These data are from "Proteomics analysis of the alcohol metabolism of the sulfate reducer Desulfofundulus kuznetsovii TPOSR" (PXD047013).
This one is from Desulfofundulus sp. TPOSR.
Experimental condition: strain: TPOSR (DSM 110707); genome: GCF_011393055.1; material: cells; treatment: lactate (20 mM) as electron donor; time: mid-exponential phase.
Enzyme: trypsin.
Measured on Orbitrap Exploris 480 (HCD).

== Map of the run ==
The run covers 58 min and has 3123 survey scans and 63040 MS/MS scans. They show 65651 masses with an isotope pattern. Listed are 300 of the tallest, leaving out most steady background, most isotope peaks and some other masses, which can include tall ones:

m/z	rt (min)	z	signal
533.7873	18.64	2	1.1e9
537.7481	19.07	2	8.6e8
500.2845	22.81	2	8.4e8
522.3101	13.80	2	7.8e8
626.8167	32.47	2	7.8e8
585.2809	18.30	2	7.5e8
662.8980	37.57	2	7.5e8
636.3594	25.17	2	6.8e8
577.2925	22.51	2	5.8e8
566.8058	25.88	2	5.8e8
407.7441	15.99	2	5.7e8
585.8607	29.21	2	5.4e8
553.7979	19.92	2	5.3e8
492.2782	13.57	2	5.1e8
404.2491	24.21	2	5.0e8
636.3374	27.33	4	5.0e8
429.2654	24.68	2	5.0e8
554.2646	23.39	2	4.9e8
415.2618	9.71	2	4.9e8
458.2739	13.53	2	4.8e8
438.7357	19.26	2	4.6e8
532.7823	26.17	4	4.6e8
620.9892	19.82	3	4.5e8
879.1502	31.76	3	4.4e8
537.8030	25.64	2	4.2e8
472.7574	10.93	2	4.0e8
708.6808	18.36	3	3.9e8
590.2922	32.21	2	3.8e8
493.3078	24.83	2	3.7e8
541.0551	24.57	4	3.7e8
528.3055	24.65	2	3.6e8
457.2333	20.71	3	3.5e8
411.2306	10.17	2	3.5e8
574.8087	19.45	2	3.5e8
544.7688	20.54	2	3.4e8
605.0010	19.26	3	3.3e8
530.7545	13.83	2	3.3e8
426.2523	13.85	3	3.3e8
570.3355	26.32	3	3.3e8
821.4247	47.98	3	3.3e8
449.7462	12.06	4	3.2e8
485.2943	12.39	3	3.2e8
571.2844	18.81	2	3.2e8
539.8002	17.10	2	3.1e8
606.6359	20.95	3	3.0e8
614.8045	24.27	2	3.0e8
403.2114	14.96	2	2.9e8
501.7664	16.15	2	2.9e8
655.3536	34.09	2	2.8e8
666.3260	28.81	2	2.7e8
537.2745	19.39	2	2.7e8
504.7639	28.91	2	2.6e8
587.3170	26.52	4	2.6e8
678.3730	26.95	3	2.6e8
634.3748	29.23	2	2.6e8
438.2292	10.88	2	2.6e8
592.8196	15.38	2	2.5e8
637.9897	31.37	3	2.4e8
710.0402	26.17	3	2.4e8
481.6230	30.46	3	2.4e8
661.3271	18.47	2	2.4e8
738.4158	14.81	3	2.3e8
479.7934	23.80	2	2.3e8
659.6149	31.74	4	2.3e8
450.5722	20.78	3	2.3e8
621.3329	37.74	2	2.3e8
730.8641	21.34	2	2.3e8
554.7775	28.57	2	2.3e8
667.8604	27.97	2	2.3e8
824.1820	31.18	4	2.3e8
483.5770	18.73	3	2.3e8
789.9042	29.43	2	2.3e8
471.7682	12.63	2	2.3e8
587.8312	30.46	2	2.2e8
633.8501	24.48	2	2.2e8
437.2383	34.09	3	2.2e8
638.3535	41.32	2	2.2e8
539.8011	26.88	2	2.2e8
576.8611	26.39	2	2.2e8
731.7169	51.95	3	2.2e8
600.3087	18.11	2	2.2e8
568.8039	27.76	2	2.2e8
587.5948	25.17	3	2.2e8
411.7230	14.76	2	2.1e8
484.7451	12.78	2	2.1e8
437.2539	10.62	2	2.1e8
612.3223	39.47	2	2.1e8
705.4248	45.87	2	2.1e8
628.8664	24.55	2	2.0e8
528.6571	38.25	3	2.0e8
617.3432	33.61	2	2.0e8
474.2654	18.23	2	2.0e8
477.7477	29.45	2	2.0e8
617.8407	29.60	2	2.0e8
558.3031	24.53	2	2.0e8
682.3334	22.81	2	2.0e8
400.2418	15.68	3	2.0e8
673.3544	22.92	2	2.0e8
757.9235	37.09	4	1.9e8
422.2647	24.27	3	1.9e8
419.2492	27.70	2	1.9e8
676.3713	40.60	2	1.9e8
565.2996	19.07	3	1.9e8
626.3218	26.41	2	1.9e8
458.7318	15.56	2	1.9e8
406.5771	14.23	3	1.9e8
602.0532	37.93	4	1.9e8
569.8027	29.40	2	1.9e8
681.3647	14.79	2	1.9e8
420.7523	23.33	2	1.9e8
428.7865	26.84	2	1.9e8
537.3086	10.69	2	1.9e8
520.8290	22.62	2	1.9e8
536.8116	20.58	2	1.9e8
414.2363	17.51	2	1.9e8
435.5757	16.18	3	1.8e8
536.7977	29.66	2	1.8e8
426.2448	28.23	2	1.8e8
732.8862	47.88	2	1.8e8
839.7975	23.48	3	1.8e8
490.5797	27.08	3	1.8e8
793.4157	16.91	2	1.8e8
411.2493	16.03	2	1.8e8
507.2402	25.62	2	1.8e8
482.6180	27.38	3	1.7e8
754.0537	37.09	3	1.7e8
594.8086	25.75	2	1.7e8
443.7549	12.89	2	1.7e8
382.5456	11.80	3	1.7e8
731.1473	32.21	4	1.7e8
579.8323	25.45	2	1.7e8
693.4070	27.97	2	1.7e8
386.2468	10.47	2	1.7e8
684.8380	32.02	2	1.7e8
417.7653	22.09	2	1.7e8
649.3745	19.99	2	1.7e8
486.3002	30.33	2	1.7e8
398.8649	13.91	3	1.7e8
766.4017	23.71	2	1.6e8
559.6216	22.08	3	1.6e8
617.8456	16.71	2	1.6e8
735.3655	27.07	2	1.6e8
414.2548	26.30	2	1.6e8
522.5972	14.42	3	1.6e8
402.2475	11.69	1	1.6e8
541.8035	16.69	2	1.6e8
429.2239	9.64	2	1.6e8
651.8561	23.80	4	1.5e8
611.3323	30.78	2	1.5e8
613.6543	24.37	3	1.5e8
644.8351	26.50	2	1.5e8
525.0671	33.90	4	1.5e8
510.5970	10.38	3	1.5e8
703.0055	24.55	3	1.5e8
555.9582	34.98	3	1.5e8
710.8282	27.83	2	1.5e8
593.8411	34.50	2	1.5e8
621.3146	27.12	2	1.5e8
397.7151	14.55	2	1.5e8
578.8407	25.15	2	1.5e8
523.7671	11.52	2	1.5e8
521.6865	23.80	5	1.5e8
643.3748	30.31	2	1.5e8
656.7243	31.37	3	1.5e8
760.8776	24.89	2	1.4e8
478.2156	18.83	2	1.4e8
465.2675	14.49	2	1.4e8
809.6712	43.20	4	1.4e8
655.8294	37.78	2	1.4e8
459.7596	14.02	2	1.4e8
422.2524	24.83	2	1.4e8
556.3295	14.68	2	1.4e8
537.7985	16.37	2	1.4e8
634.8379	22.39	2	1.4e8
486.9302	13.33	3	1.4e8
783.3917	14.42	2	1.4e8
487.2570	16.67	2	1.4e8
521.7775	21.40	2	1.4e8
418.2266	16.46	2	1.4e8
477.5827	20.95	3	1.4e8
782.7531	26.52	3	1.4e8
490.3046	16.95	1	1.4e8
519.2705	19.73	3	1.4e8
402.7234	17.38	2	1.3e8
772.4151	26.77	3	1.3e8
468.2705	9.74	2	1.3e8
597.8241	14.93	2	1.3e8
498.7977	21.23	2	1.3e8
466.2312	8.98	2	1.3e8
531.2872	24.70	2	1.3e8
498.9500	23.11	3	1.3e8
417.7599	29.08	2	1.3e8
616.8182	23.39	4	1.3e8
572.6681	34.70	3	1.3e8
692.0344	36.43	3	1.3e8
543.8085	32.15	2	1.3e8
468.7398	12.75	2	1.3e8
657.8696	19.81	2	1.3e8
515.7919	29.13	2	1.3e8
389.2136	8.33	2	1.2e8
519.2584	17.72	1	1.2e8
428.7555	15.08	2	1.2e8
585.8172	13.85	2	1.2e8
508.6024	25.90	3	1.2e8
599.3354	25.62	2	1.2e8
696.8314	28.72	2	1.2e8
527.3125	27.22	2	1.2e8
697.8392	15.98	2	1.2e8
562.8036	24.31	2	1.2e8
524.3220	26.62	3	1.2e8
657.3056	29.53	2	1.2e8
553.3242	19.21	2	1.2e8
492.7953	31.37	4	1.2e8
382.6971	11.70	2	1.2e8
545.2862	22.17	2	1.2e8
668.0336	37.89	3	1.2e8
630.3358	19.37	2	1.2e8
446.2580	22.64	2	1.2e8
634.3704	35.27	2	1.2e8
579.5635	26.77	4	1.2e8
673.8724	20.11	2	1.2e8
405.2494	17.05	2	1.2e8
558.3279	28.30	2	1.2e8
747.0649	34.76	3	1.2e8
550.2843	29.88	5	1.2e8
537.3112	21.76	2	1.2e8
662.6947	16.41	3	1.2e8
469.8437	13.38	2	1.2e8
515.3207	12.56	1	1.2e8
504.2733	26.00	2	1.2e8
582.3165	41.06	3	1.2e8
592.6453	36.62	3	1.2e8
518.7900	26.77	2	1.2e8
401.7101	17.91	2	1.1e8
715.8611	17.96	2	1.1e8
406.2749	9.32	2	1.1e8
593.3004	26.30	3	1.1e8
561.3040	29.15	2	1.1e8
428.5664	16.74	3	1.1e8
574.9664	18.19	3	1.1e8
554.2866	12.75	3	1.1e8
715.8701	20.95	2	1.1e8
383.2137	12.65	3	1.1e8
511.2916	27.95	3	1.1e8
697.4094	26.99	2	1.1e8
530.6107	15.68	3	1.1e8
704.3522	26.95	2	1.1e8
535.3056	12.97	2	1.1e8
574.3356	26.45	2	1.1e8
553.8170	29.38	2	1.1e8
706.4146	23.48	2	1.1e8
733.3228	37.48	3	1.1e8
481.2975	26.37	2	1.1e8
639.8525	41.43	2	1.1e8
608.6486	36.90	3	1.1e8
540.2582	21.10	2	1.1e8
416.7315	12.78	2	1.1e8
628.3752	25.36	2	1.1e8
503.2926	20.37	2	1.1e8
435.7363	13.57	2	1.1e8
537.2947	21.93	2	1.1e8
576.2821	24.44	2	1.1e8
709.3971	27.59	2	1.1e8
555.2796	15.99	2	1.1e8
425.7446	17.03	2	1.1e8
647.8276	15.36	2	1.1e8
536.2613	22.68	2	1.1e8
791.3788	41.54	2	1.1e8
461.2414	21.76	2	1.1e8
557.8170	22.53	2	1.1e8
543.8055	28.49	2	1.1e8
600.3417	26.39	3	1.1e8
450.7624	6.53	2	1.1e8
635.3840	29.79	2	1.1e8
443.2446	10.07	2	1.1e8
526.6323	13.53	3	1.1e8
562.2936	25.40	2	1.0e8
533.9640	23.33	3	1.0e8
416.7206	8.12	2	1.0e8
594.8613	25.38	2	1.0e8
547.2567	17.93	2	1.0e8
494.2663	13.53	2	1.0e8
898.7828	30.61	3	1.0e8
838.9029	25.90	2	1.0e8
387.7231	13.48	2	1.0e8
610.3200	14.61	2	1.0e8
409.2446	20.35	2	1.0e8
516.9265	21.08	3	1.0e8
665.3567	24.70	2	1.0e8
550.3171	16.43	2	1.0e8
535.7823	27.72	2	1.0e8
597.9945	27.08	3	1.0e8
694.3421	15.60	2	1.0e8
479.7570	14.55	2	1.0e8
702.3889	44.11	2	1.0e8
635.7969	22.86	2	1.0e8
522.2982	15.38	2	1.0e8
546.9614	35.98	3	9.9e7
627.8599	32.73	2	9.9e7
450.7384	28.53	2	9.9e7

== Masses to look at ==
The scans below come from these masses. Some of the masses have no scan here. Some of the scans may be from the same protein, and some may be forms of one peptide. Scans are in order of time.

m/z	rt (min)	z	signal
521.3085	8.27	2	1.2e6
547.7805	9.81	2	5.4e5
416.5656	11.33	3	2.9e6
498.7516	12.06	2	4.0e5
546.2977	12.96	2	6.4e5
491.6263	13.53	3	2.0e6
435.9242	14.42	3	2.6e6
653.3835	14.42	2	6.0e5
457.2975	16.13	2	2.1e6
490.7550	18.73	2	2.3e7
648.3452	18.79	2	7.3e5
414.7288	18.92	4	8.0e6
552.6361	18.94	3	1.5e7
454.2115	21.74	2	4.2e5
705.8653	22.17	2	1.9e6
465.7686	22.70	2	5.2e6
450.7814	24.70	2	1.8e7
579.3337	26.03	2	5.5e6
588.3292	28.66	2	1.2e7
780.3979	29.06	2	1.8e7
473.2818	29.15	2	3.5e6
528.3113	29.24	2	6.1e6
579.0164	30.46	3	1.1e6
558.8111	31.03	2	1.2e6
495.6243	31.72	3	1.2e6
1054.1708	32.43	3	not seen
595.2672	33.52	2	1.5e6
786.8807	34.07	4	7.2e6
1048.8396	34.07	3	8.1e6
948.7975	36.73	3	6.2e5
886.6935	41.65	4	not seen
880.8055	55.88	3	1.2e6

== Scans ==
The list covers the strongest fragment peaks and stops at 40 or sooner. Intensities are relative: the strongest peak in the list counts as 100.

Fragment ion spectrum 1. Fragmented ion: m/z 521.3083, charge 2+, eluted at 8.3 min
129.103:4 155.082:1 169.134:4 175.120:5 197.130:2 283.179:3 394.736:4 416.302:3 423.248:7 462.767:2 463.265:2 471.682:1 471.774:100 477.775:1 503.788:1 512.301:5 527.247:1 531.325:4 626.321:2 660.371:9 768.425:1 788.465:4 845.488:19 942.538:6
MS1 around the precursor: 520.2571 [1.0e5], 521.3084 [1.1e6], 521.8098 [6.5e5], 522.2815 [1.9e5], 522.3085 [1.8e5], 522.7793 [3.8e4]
Peak annotations: {"175.12": "y1 +R", "416.30": "y3 +IK", "531.33": "y4 +D", "660.37": "y5 +E", "788.47": "y6 +K", "394.74": "y6^2", "845.49": "y7 +G", "423.25": "y7^2", "942.54": "y8 +P", "471.77": "y8^2", "197.13": "b2 +VP", "626.32": "b6", "462.77": "y8-18^2", "463.27": "y8-17^2", "169.13": "a2", "512.30": "precursor-18^2", "155.08": "int PG", "283.18": "int PGK", "527.25": "int PGKED"}
Assignment: VPGKEDIKR (99%)

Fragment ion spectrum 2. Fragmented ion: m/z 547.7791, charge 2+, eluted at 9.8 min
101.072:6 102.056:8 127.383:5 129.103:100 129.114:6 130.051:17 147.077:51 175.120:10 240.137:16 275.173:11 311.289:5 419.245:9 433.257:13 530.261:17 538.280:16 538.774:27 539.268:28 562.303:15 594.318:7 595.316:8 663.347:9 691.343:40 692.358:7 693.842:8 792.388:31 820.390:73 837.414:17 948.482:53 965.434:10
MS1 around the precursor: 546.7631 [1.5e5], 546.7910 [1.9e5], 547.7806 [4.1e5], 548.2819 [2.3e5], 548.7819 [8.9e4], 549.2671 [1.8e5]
Peak annotations: {"147.08": "y1 +Q", "275.17": "y2 +K", "433.26": "b3 +RYI", "562.30": "b4 +E", "691.34": "b5 +E", "820.39": "b6 +E", "948.48": "b7 +K", "130.05": "y1-17", "129.11": "a1", "663.35": "a5", "792.39": "a6", "538.77": "precursor-18^2", "539.27": "precursor-17^2", "101.07": "imm. Q", "102.06": "imm. E"}
Assignment: RYIEEEKQ (98%)

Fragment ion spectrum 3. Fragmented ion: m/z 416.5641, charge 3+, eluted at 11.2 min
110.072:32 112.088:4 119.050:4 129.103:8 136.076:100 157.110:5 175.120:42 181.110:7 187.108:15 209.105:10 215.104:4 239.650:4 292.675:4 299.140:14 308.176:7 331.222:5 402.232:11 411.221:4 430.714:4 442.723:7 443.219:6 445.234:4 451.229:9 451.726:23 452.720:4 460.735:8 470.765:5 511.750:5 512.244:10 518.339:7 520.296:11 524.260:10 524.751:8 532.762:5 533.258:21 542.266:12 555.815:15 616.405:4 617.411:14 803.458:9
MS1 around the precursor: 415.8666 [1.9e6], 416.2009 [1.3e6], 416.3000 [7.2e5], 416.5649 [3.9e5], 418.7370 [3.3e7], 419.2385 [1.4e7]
Peak annotations: {"175.12": "y1 +R", "331.22": "y2 +R", "239.65": "y3^2 +F", "803.46": "y6 +PVE", "402.23": "y6^2", "470.77": "y7^2 +H", "520.30": "y8^2 +V", "555.82": "y9^2 +A", "209.11": "b2 +HA", "308.18": "b3 +V", "445.23": "b4 +H", "157.11": "y1-18", "181.11": "a2", "110.07": "imm. H", "112.09": "imm. R-17"}
Assignment: HAVHPVEFRR (99%)

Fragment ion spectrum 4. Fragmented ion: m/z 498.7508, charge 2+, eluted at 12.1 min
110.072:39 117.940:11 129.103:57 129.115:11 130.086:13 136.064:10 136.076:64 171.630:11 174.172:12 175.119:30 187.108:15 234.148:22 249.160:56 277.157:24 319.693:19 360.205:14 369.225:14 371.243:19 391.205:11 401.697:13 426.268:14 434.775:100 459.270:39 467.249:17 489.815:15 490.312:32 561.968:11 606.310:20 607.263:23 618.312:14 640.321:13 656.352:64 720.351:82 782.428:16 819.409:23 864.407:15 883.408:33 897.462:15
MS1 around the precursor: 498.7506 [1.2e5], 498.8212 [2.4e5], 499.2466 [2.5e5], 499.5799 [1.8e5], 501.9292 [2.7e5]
Peak annotations: {"175.12": "y1 +R", "360.21": "y3 +AN", "459.27": "y4 +V", "606.31": "y5 +M(ox)", "720.35": "y6 +N", "883.41": "y7 +Y", "277.16": "b2 +IY", "391.21": "b3 +N", "656.35": "y6-64", "249.16": "a2", "129.12": "imm. R", "136.08": "imm. Y"}
Assignment: IYNM(ox)VANR (99%)

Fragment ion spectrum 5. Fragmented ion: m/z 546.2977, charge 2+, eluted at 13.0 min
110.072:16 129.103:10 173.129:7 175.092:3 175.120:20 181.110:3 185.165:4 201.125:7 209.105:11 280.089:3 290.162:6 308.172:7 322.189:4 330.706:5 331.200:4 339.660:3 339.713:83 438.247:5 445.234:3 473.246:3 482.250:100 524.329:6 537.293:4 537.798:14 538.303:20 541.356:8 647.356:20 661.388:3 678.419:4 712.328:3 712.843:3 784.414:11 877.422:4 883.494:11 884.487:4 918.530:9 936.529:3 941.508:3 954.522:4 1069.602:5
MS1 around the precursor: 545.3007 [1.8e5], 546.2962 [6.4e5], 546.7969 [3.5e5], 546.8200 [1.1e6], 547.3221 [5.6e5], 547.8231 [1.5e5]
Relative to scan 3, the neutral mass is about 156.09 Da lighter. Recurring here: scan 3's b2, b3, b4 and y1. Moved by the same mass: that scan's y6 to 647.36 (y5 here).
Peak annotations: {"175.12": "y1 +R", "322.19": "y2 +F", "647.36": "y5 +PVE", "784.41": "y6 +H", "954.52": "y8 +AV", "209.11": "b2 +HA", "308.17": "b3 +V", "445.23": "b4 +H", "290.16": "b3-18", "181.11": "a2", "537.29": "precursor-18^2", "473.25": "int PVEF", "110.07": "imm. H"}
Assignment: HAVHPVEFR (90%)

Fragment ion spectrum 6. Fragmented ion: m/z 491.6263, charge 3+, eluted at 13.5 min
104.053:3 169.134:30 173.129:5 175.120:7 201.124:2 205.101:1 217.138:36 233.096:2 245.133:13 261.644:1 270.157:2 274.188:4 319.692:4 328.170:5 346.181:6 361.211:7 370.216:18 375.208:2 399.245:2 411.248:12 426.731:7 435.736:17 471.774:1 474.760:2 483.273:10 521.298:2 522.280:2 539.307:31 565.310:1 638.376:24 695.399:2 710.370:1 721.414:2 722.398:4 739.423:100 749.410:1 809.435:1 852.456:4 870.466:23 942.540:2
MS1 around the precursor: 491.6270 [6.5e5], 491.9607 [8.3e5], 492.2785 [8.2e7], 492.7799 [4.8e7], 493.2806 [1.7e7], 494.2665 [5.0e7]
Peak annotations: {"175.12": "y1 +R", "521.30": "y9^2", "942.54": "b9", "471.77": "b9^2"}
Assignment: VFGKVPGKEDIKR (90%)

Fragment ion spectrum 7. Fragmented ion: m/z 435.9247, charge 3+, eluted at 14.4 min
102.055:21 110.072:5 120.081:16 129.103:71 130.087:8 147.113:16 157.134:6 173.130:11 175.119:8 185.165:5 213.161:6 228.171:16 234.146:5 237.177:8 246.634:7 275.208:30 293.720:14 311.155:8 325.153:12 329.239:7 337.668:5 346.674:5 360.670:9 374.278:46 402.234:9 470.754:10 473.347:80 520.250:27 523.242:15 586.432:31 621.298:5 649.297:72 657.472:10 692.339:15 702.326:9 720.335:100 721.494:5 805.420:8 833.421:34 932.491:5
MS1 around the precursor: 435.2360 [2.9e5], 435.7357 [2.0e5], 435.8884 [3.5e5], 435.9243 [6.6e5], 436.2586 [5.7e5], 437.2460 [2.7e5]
Peak annotations: {"147.11": "y1 +K", "275.21": "y2 +K", "374.28": "y3 +V", "473.35": "y4 +V", "237.18": "y4^2", "586.43": "y5 +L", "293.72": "y5^2", "657.47": "y6 +A", "329.24": "y6^2", "520.25": "b4", "649.30": "b5 +E", "325.15": "b5^2", "720.34": "b6 +A", "360.67": "b6^2", "833.42": "b7 +L", "932.49": "b8 +V", "129.10": "y1-18", "130.09": "y1-17", "702.33": "b6-18", "621.30": "a5", "692.34": "a6", "805.42": "a7", "185.17": "int LV-28", "213.16": "int LV", "228.17": "int VK", "102.06": "imm. E", "120.08": "imm. F"}
Assignment: FRSEEALVVKK (99%)

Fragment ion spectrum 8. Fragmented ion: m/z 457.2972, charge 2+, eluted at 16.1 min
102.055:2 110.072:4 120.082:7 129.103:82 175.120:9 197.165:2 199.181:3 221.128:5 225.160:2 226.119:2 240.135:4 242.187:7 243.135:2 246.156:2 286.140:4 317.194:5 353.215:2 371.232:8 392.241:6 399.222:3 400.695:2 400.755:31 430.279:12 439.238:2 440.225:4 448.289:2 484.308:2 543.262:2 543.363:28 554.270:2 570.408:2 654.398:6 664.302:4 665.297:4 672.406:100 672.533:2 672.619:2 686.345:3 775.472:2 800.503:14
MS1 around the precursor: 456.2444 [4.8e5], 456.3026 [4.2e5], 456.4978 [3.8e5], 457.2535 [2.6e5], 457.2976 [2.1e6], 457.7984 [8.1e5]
Peak annotations: {"175.12": "y1 +R", "246.16": "y2 +A", "317.19": "y3 +A", "430.28": "y4 +L", "543.36": "y5 +L", "672.41": "y6 +E", "800.50": "y7 +K", "400.76": "y7^2", "242.19": "b2 +IK", "371.23": "b3 +E", "654.40": "y6-18", "392.24": "y7-17^2", "225.16": "b2-17", "353.22": "b3-18", "448.29": "precursor-18^2", "243.14": "int EL", "102.06": "imm. E"}
Assignment: IKELLAAR (95%)

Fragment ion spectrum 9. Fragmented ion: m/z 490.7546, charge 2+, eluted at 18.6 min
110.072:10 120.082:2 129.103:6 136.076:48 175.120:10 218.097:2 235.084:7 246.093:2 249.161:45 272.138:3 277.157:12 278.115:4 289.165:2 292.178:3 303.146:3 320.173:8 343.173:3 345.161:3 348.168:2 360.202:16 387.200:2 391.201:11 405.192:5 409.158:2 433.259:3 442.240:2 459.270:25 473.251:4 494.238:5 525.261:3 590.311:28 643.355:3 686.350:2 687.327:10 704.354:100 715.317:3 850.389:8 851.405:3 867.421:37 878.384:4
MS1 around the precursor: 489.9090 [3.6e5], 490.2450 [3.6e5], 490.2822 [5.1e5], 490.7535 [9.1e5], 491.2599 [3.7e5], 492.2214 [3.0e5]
Against scan 4, this peptide measures about 15.99 Da lighter. Recurring here: that scan's b2, b3, y1, y3 and y4. Moved by the same mass: that scan's y5 to 590.31, y6 to 704.35, y7 to 867.42.
Peak annotations: {"175.12": "y1 +R", "289.17": "y2 +N", "360.20": "y3 +A", "459.27": "y4 +V", "590.31": "y5 +M", "704.35": "y6 +N", "867.42": "y7 +Y", "277.16": "b2 +IY", "391.20": "b3 +N", "272.14": "y2-17", "343.17": "y3-17", "442.24": "y4-17", "687.33": "y6-17", "850.39": "y7-17", "249.16": "a2", "218.10": "int NM-28", "246.09": "int NM", "278.12": "int YN", "345.16": "int NMV", "409.16": "int YNM", "136.08": "imm. Y"}
Assignment: IYNMVANR (99%)

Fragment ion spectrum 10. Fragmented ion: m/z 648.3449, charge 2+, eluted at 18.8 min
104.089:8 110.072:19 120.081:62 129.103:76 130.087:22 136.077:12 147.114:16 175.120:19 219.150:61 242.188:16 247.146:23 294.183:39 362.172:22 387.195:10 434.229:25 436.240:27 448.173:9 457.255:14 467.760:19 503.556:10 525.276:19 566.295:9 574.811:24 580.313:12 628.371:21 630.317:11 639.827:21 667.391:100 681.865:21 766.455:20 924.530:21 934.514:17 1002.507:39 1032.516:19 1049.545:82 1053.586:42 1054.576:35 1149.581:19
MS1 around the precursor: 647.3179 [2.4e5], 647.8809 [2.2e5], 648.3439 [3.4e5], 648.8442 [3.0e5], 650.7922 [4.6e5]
Peak annotations: {"147.11": "y1 +K", "294.18": "y2 +F", "934.51": "y7", "467.76": "y7^2", "1049.55": "y8 +D", "525.28": "y8^2", "574.81": "y9^2 +V", "247.15": "b2 +FV", "362.17": "b3 +D", "1002.51": "b8", "1149.58": "b9 +F", "129.10": "y1-18", "130.09": "y1-17", "1032.52": "y8-17", "566.30": "y9-17^2", "219.15": "a2", "639.83": "precursor-17^2", "120.08": "imm. F"}
Assignment: FVDVQRQEFK (99%)

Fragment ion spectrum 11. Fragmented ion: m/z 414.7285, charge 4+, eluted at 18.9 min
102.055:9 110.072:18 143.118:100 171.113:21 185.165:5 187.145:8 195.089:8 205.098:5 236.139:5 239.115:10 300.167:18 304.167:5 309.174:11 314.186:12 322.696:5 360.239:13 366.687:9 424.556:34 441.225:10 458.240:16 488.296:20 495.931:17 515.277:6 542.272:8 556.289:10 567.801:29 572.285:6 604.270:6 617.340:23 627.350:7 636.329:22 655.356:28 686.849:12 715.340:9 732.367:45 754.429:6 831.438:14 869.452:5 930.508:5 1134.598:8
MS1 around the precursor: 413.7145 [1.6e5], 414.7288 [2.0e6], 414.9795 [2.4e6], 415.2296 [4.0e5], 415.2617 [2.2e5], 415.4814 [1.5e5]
Peak annotations: {"360.24": "y3 +GRK", "488.30": "y4 +Q", "617.34": "y5 +E", "309.17": "y5^2", "732.37": "y6 +D", "366.69": "y6^2", "831.44": "y7 +V", "930.51": "y8 +V", "1134.60": "y10 +GF", "567.80": "y10^2", "636.33": "y11^2 +H", "424.56": "y11^3", "686.85": "y12^2 +T", "458.24": "y12^3", "495.93": "y13^3 +L", "171.11": "b2 +AV", "236.14": "y4-17^2", "300.17": "y5-18^2", "715.34": "y6-17", "143.12": "a2", "195.09": "int HG", "205.10": "int GF", "239.12": "int TH", "304.17": "int GFV", "441.23": "int HGFV", "102.06": "imm. E", "110.07": "imm. H"}
Assignment: AVLTHGFVVDEQGRK (99%)

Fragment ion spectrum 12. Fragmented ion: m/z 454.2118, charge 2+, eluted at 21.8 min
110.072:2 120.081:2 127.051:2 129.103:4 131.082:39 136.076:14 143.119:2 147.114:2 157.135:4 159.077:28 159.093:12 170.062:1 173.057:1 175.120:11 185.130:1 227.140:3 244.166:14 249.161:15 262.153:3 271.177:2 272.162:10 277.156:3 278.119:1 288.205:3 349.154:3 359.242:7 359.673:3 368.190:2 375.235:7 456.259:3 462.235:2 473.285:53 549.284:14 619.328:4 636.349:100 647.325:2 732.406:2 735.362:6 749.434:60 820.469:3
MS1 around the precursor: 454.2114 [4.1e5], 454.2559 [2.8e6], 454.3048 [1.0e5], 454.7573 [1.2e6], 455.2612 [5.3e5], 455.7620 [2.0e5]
Peak annotations: {"175.12": "y1 +R", "262.15": "y2 +S", "375.24": "y3 +I", "549.28": "y4 +C(pam)", "735.36": "y5 +W", "368.19": "y5^2", "173.06": "b2 +GD", "359.67": "y5-17^2", "159.09": "imm. W"}
Assignment: GDWC(pam)ISR (90%)
Probable co-eluting peptide: SALYNAIR (2+, m/z 454.26): b2 159.08, b3 272.16, y2 288.21, y3 359.24, y4 473.29, y5 636.35, y6 749.43, y7 820.47

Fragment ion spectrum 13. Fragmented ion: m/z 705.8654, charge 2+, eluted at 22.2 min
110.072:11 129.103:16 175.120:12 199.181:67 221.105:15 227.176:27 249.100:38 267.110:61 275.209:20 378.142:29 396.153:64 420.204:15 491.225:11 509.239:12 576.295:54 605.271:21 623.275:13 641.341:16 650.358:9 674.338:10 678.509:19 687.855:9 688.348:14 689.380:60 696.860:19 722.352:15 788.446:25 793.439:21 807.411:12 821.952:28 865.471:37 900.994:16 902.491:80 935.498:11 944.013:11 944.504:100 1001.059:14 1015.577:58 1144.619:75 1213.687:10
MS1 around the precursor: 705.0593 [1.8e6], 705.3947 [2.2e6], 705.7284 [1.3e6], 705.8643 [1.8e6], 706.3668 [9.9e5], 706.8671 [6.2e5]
Peak annotations: {"175.12": "y1 +R", "420.20": "y3 +AC(pam)", "576.30": "y5 +GV", "689.38": "y6 +I", "788.45": "y7 +V", "902.49": "y8 +N", "1015.58": "y9 +I", "1144.62": "y10 +Q(deam)", "641.34": "y11^2 +H", "267.11": "b2 +EH", "396.15": "b3 +Q(deam)", "509.24": "b4 +I", "623.28": "b5 +N", "722.35": "b6 +V", "249.10": "b2-18", "378.14": "b3-18", "491.23": "b4-18", "605.27": "b5-18", "696.86": "precursor-18^2", "110.07": "imm. H"}
Assignment: EHQ(deam)INVIGVAC(pam)R (99%)

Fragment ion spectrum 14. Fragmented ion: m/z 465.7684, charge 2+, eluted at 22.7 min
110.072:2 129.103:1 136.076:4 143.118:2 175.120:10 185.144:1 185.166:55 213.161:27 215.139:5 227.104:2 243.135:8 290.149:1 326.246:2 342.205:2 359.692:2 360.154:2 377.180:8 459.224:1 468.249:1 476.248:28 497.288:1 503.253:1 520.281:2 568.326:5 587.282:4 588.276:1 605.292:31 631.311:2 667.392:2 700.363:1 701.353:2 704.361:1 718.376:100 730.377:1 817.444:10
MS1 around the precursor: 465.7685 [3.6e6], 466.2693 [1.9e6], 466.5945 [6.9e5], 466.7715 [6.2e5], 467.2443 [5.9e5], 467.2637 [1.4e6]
Peak annotations: {"175.12": "y1 +R", "290.15": "y2 +D", "377.18": "y3 +S", "476.25": "y4 +V", "605.29": "y5 +E", "718.38": "y6 +L", "359.69": "y6^2", "817.44": "y7 +V", "213.16": "b2 +LV", "326.25": "b3 +L", "360.15": "y3-17", "459.22": "y4-17", "587.28": "y5-18", "700.36": "y6-18", "701.35": "y6-17", "185.17": "a2", "215.14": "int LE-28", "243.14": "int LE", "342.21": "int VLE"}
Assignment: LVLEVSDR (99%)
Probable co-eluting peptide: YPEIQVVAVNHK (3+, m/z 466.26): y4 497.29, b4 503.25, y5 568.33, b5 631.31, y6 667.39, b6 730.38

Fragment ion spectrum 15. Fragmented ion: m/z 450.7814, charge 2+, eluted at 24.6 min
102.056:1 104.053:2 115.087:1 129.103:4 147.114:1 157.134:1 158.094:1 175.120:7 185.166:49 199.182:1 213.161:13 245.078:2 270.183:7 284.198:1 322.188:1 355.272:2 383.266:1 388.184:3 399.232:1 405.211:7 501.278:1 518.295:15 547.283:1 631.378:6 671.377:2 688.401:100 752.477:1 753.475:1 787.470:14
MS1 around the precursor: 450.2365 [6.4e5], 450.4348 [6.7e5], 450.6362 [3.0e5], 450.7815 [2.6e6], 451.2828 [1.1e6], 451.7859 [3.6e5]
Peak annotations: {"175.12": "y1 +R", "405.21": "y3 +TE", "518.30": "y4 +I", "631.38": "y5 +L", "688.40": "y6 +G", "787.47": "y7 +V", "213.16": "b2 +LV", "270.18": "b3 +G", "383.27": "b4 +L", "158.09": "y1-17", "388.18": "y3-17", "671.38": "y6-17", "185.17": "a2", "355.27": "a4", "284.20": "int GLI", "102.06": "imm. E"}
Assignment: LVGLITER (99%)

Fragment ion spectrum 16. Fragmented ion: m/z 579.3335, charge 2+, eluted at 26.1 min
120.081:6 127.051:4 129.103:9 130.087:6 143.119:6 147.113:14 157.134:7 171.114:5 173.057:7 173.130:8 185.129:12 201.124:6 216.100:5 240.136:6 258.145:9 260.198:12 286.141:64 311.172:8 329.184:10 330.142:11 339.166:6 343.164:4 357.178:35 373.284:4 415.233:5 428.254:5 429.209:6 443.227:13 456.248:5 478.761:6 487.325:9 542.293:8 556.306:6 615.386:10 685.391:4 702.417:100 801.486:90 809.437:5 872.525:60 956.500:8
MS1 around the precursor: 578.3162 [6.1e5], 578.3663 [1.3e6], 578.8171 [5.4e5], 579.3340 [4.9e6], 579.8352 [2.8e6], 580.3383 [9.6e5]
Peak annotations: {"147.11": "y1 +K", "260.20": "y2 +L", "373.28": "y3 +I", "487.33": "y4 +N", "615.39": "y5 +Q", "702.42": "y6 +S", "801.49": "y7 +V", "872.53": "y8 +A", "173.06": "b2 +GD", "286.14": "b3 +L", "357.18": "b4 +A", "456.25": "b5 +V", "129.10": "y1-18", "130.09": "y1-17", "685.39": "y6-17", "428.25": "y8-17^2", "339.17": "b4-18", "258.15": "a3", "329.18": "a4", "143.12": "int AV-28", "157.13": "int LA-28", "171.11": "int AV", "185.13": "int LA", "216.10": "int SQ", "330.14": "int SQN", "429.21": "int VSQN", "443.23": "int SQNI"}
Assignment: GDLAVSQNILK (99%)

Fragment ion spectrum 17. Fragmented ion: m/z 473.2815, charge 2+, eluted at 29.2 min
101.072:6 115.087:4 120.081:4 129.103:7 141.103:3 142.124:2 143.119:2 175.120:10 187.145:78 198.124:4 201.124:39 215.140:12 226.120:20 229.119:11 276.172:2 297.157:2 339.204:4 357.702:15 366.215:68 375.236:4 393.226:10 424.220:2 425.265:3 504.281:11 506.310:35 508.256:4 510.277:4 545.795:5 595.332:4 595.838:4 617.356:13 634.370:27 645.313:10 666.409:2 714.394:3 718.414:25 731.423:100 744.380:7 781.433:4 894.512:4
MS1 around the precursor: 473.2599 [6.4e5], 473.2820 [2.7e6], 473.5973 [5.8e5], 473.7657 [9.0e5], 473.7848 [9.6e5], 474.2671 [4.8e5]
Peak annotations: {"175.12": "y1 +R", "393.23": "y3 +FA", "506.31": "y4 +L", "634.37": "y5 +Q", "731.42": "y6 +P", "366.22": "y6^2", "215.14": "b2 +TI", "714.39": "y6-17", "357.70": "y6-17^2", "187.15": "a2", "198.12": "int PQ-28", "226.12": "int PQ", "339.20": "int IPQ", "101.07": "imm. Q", "120.08": "imm. F"}
Assignment: TIPQLFAR (50%) or TIPQIFAR (50%)
Leucine and isoleucine cannot be told apart here.

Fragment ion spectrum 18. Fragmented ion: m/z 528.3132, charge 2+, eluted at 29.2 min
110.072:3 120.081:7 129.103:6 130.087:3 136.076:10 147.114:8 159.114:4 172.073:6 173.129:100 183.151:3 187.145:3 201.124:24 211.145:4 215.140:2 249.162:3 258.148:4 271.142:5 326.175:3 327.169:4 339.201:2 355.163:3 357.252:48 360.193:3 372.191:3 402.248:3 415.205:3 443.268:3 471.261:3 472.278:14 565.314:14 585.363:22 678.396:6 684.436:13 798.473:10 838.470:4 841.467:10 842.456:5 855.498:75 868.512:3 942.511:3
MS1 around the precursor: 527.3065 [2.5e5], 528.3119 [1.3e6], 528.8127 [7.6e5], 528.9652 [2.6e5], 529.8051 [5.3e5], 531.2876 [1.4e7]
Peak annotations: {"147.11": "y1 +K", "357.25": "y3 +PL", "472.28": "y4 +D", "585.36": "y5 +I", "684.44": "y6 +V", "798.47": "y7 +N", "855.50": "y8 +G", "201.12": "b2 +SL", "258.15": "b3 +G", "372.19": "b4 +N", "471.26": "b5 +V", "129.10": "y1-18", "130.09": "y1-17", "838.47": "y8-17", "355.16": "b4-17", "173.13": "a2", "172.07": "int GN", "183.15": "int PL-28", "211.15": "int PL", "271.14": "int GNV", "326.18": "int IDP"}
Assignment: SLGNVIDPLK (99%)

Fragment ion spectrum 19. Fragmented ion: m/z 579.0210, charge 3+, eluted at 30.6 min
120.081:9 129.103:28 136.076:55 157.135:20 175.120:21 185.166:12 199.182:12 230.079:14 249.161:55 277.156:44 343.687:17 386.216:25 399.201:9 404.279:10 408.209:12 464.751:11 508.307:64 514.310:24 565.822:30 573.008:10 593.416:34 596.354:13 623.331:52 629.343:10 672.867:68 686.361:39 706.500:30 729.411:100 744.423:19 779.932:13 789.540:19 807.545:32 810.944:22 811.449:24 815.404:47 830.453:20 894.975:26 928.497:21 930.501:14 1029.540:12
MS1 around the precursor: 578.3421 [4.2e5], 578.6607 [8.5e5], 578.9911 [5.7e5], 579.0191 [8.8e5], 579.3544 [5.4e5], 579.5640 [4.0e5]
Peak annotations: {"175.12": "y1 +R", "386.22": "y3 +PN", "514.31": "y4 +K", "629.34": "y5 +D", "686.36": "y6 +G", "343.69": "y6^2", "815.40": "y7 +E", "408.21": "y7^2", "928.50": "y8 +L", "464.75": "y8^2", "1029.54": "y9 +T", "593.42": "b5", "706.50": "b6 +L", "807.55": "b7 +T", "404.28": "b7^2", "399.20": "y7-18^2", "789.54": "b7-18", "573.01": "precursor-18^3"}
Assignment: LRLPILTLEGDKPNR (90%)

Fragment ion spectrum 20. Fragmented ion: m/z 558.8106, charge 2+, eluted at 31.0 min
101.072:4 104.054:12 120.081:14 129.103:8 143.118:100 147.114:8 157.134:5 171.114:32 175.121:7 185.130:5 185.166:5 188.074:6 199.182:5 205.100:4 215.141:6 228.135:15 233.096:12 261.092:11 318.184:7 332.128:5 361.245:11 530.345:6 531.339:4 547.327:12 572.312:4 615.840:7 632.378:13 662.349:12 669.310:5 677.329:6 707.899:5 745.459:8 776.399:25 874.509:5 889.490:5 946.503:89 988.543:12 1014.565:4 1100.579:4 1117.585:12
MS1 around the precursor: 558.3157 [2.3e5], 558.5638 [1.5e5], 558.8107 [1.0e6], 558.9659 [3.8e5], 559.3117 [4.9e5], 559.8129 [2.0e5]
Peak annotations: {"147.11": "y1 +K", "361.25": "y3 +TI", "547.33": "y4 +W", "662.35": "y5 +D", "776.40": "y6 +N", "889.49": "y7 +L", "946.50": "y8 +G", "171.11": "b2 +AV", "228.14": "b3 +G", "129.10": "y1-18", "143.12": "a2", "215.14": "int TI"}
Assignment: AVGLNDWTIK (99%)

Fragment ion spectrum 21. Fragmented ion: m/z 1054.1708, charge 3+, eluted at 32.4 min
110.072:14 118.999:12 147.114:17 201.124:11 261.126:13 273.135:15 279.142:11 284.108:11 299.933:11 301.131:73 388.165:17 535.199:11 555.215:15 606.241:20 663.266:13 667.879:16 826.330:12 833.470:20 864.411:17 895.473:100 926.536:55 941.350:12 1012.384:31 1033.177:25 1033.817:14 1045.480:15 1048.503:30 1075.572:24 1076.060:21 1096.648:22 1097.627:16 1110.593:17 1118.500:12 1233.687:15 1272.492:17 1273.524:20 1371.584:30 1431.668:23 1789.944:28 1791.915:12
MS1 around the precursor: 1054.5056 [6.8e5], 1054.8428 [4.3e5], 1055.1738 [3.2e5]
Peak annotations: {"147.11": "y1 +K", "926.54": "y8", "1096.65": "y10 +GL", "1233.69": "y11 +H", "667.88": "y12^2 +T", "1789.94": "y16", "895.47": "y16^2", "1110.59": "y20^2", "301.13": "b2 +YH", "388.17": "b3 +S", "535.20": "b4 +M(ox)", "606.24": "b5 +A", "663.27": "b6 +G", "826.33": "b7 +Y", "941.35": "b8 +D", "1012.38": "b9 +A", "555.22": "b10^2 +P", "1272.49": "b11 +Y", "1371.58": "b12 +V", "273.14": "a2", "1048.50": "precursor-17^3", "261.13": "int PY", "110.07": "imm. H"}
Assignment: YHSM(ox)AGYDAPYVPGWDTHGLPIEQQAIK (99%)

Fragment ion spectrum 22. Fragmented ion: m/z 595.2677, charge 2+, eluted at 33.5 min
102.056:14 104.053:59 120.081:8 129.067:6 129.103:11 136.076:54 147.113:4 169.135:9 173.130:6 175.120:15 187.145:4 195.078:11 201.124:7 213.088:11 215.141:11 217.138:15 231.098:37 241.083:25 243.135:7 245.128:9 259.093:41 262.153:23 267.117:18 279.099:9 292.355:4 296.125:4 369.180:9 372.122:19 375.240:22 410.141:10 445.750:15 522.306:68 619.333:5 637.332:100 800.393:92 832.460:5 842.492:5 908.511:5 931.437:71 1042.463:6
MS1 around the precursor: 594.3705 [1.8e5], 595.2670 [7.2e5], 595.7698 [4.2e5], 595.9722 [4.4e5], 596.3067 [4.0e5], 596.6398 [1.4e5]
Peak annotations: {"175.12": "y1 +R", "262.15": "y2 +S", "375.24": "y3 +L", "522.31": "y4 +F", "637.33": "y5 +D", "800.39": "y6 +Y", "931.44": "y7 +M", "259.09": "b2 +EE", "245.13": "y2-17", "1042.46": "y8-18", "241.08": "b2-18", "372.12": "b3-18", "102.06": "a1", "231.10": "a2", "173.13": "int LS-28", "201.12": "int LS", "279.10": "int YD", "410.14": "int MYD", "104.05": "imm. M", "120.08": "imm. F", "136.08": "imm. Y"}
Assignment: EEMYDFLSR (99%)

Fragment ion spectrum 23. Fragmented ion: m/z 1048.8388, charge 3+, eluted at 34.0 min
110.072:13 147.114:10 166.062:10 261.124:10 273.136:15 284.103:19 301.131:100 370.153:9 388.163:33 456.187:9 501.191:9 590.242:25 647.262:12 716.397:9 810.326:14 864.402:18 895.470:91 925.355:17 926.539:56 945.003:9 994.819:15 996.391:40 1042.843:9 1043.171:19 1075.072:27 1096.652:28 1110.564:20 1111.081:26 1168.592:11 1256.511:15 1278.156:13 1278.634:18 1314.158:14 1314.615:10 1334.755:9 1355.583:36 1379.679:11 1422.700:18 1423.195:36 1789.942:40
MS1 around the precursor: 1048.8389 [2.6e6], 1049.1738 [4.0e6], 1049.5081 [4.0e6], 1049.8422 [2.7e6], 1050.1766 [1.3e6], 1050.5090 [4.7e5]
Compared with scan 21, the neutral mass is about 16.00 Da lighter. Shared peaks include that scan's b2, b3, y1, y8, y10, y16 and y16^2. Shifted by that mass: that scan's b5 to 590.24, b6 to 647.26, b7 to 810.33, b8 to 925.36, b9 to 996.39.
Peak annotations: {"147.11": "y1 +K", "716.40": "y6", "926.54": "y8 +PI", "1096.65": "y10 +GL", "1334.76": "y12 +TH", "1789.94": "y16", "895.47": "y16^2", "945.00": "y17^2 +V", "1075.07": "y19^2 +PY", "1278.16": "y23^2", "1422.70": "y26^2 +SMA", "301.13": "b2 +YH", "388.16": "b3 +S", "590.24": "b5 +MA", "647.26": "b6 +G", "810.33": "b7 +Y", "925.36": "b8 +D", "996.39": "b9 +A", "1256.51": "b11 +PY", "1355.58": "b12 +V", "370.15": "b3-18", "501.19": "b4-18", "273.14": "a2", "1042.84": "precursor-18^3", "1043.17": "precursor-17^3", "261.12": "int PY", "456.19": "int PGWD", "110.07": "imm. H", "1423.20": "y26^2 iso1"}
Assignment: YHSMAGYDAPYVPGWDTHGLPIEQQAIK (99%)

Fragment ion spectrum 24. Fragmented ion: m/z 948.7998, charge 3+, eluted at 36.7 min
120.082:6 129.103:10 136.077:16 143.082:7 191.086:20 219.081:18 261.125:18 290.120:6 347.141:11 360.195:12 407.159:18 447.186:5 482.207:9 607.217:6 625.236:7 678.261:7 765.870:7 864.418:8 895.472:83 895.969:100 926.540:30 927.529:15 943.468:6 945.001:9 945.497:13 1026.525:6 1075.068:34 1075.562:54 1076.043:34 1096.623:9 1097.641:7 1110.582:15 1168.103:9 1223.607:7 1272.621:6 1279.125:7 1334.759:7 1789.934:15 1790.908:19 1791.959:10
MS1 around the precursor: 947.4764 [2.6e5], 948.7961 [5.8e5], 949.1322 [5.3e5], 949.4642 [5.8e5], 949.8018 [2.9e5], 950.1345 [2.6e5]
Relative to scan 23, the neutral mass is about 300.12 Da lighter. Shared peaks include that scan's y8, y12, y16, y16^2, y17^2 and y19^2. Shifted by that mass: that scan's b5 to 290.12 (b3 here), b6 to 347.14 (b4 here), b8 to 625.24 (b6 here).
Peak annotations: {"926.54": "y8", "1334.76": "y12", "1789.93": "y16", "895.47": "y16^2", "945.00": "y17^2 +V", "1026.53": "y18^2 +Y", "1075.07": "y19^2 +P", "1110.58": "y20^2 +A", "1168.10": "y21^2 +D", "219.08": "b2 +SM", "290.12": "b3 +A", "347.14": "b4 +G", "625.24": "b6 +YD", "129.10": "y1-18", "607.22": "b6-18", "678.26": "b7-18", "191.09": "a2", "261.13": "int PY", "360.20": "int PYV", "407.16": "int AGYD", "136.08": "imm. Y", "895.97": "y16^2 iso1", "945.50": "y17^2 iso1", "1075.56": "y19^2 iso1"}
Assignment: SMAGYDAPYVPGWDTHGLPIEQQAIK (90%)

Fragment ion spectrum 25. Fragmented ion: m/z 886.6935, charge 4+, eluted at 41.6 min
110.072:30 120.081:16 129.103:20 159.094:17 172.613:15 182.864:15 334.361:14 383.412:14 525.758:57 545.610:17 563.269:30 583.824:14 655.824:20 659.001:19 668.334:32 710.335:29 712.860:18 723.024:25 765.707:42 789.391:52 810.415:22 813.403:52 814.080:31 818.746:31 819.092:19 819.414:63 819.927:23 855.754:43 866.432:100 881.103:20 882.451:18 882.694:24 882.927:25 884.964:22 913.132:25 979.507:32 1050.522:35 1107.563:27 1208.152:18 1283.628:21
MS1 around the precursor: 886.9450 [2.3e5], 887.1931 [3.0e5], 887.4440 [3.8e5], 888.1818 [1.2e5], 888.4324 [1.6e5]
Peak annotations: {"563.27": "y5", "710.34": "y6 +F", "866.43": "y8 +GV", "979.51": "y9 +I", "1107.56": "y10 +Q", "1050.52": "b9", "525.76": "b9^2", "655.82": "b11^2 +PY", "819.41": "b14^2 +LTL", "668.33": "b17^3 +MPH", "765.71": "b19^3 +YE", "789.39": "b20^3 +A", "855.75": "b22^3 +AQ", "810.42": "b14-18^2", "110.07": "imm. H", "120.08": "imm. F", "159.09": "imm. W"}
Assignment: LGVRGDWEHPYLTLMPHYEAAQIGVFGEMAR (90%)

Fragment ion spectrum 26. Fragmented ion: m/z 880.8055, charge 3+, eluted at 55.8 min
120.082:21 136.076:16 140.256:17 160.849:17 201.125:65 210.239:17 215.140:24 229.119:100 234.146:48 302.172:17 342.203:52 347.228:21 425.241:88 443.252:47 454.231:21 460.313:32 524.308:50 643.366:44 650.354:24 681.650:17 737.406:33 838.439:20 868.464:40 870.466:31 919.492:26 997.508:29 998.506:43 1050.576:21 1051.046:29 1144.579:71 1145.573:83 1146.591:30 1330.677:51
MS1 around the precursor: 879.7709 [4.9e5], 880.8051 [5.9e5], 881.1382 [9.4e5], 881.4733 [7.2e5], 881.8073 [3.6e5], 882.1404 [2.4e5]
Peak annotations: {"234.15": "y2 +SK", "347.23": "y3 +L", "460.31": "y4 +L", "868.46": "y7 +MNY", "997.51": "y8 +E", "1144.58": "y9 +F", "1330.68": "y11 +SV", "229.12": "b2 +DL", "342.20": "b3 +L", "443.25": "b4 +T", "643.37": "b6 +VT", "425.24": "b4-18", "524.31": "b5-18", "201.13": "a2", "215.14": "int LT", "302.17": "int TVT", "454.23": "int PSPAT", "120.08": "imm. F", "136.08": "imm. Y", "1145.57": "y9 iso1"}
Assignment: DLLTVTPSPATTLSVFEMNYLLSK (99%)

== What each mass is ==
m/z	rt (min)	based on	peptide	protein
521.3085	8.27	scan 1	VPGKEDIKR	Thioredoxin family protein (A0A6N7IMN0)
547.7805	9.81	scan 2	RYIEEEKQ	Thioredoxin family protein (A0A6N7IMN0)
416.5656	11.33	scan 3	HAVHPVEFRR	a variant or close relative of ileS
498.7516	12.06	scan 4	IYNM(ox)VANR	ileS
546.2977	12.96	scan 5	HAVHPVEFR	ileS
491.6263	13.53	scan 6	VFGKVPGKEDIKR	Thioredoxin family protein (A0A6N7IMN0)
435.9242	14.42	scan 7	FRSEEALVVKK	aroK
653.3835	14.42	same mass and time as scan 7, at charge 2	FRSEEALVVKK	aroK
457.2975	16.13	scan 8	IKELLAAR	aroK
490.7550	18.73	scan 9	IYNMVANR	ileS
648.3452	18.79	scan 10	FVDVQRQEFK	ileS
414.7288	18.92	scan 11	AVLTHGFVVDEQGRK	ileS
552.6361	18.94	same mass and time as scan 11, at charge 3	AVLTHGFVVDEQGRK	ileS
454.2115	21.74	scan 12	GDWC(pam)ISR	ileS
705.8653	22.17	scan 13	EHQ(deam)INVIGVAC(pam)R	Acetoin utilization protein AcuB (A0A1M6KF41)
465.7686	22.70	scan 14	LVLEVSDR	Acetoin utilization protein AcuB (A0A1M6KF41)
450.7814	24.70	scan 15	LVGLITER	Acetoin utilization protein AcuB (A0A1M6KF41)
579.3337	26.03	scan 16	GDLAVSQNILK	ileS
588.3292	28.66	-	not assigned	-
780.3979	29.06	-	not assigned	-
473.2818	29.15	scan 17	TIPQLFAR (I or L uncertain)	aroK
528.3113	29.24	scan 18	SLGNVIDPLK	ileS
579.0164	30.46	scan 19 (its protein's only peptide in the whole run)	LRLPILTLEGDKPNR	Benzoyl-CoA reductase/2-hydroxyglutaryl-CoA dehydratase subunit, BcrC/BadD/HgdB (A0A1M6J027) (rests on one peptide)
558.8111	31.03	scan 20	AVGLNDWTIK	ileS
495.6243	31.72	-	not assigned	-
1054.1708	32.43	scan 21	YHSM(ox)AGYDAPYVPGWDTHGLPIEQQAIK	ileS
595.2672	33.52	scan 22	EEMYDFLSR	ileS
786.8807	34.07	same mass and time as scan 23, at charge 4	YHSMAGYDAPYVPGWDTHGLPIEQQAIK	ileS
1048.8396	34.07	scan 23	YHSMAGYDAPYVPGWDTHGLPIEQQAIK	ileS
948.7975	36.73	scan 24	SMAGYDAPYVPGWDTHGLPIEQQAIK	ileS
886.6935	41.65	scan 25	LGVRGDWEHPYLTLMPHYEAAQIGVFGEMAR	ileS
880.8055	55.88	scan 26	DLLTVTPSPATTLSVFEMNYLLSK	Acetoin utilization protein AcuB (A0A1M6KF41)

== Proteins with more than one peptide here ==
- Scans 1, 2 and 6: 3 peptides of Thioredoxin family protein (GFC01_01020, A0A6N7IMN0, Desulfofundulus thermobenzoicus). These scans cover residues 61-80 of its 80 residues.
- Scans 3, 4, 5, 9, 10, 11, 12, 16, 18, 20, 21, 22, 23, 24 and 25: 13 peptides of Isoleucine--tRNA ligase (ileS, A0A1M6CHS0, Desulfofundulus thermosubterraneus) or of its close relatives.
- Scans 7, 8 and 17: 3 peptides of Shikimate kinase (aroK, A0A1M6GF53, Desulfofundulus thermosubterraneus). These scans cover residues 43-50, 56-66 and 130-137 of its 172 residues.
- Scans 13, 14, 15 and 26: 4 peptides of Acetoin utilization protein AcuB (SAMN02745219_02864, A0A1M6KF41, Desulfofundulus thermosubterraneus). These scans cover residues 43-74, 143-150 and 163-174 of its 210 residues.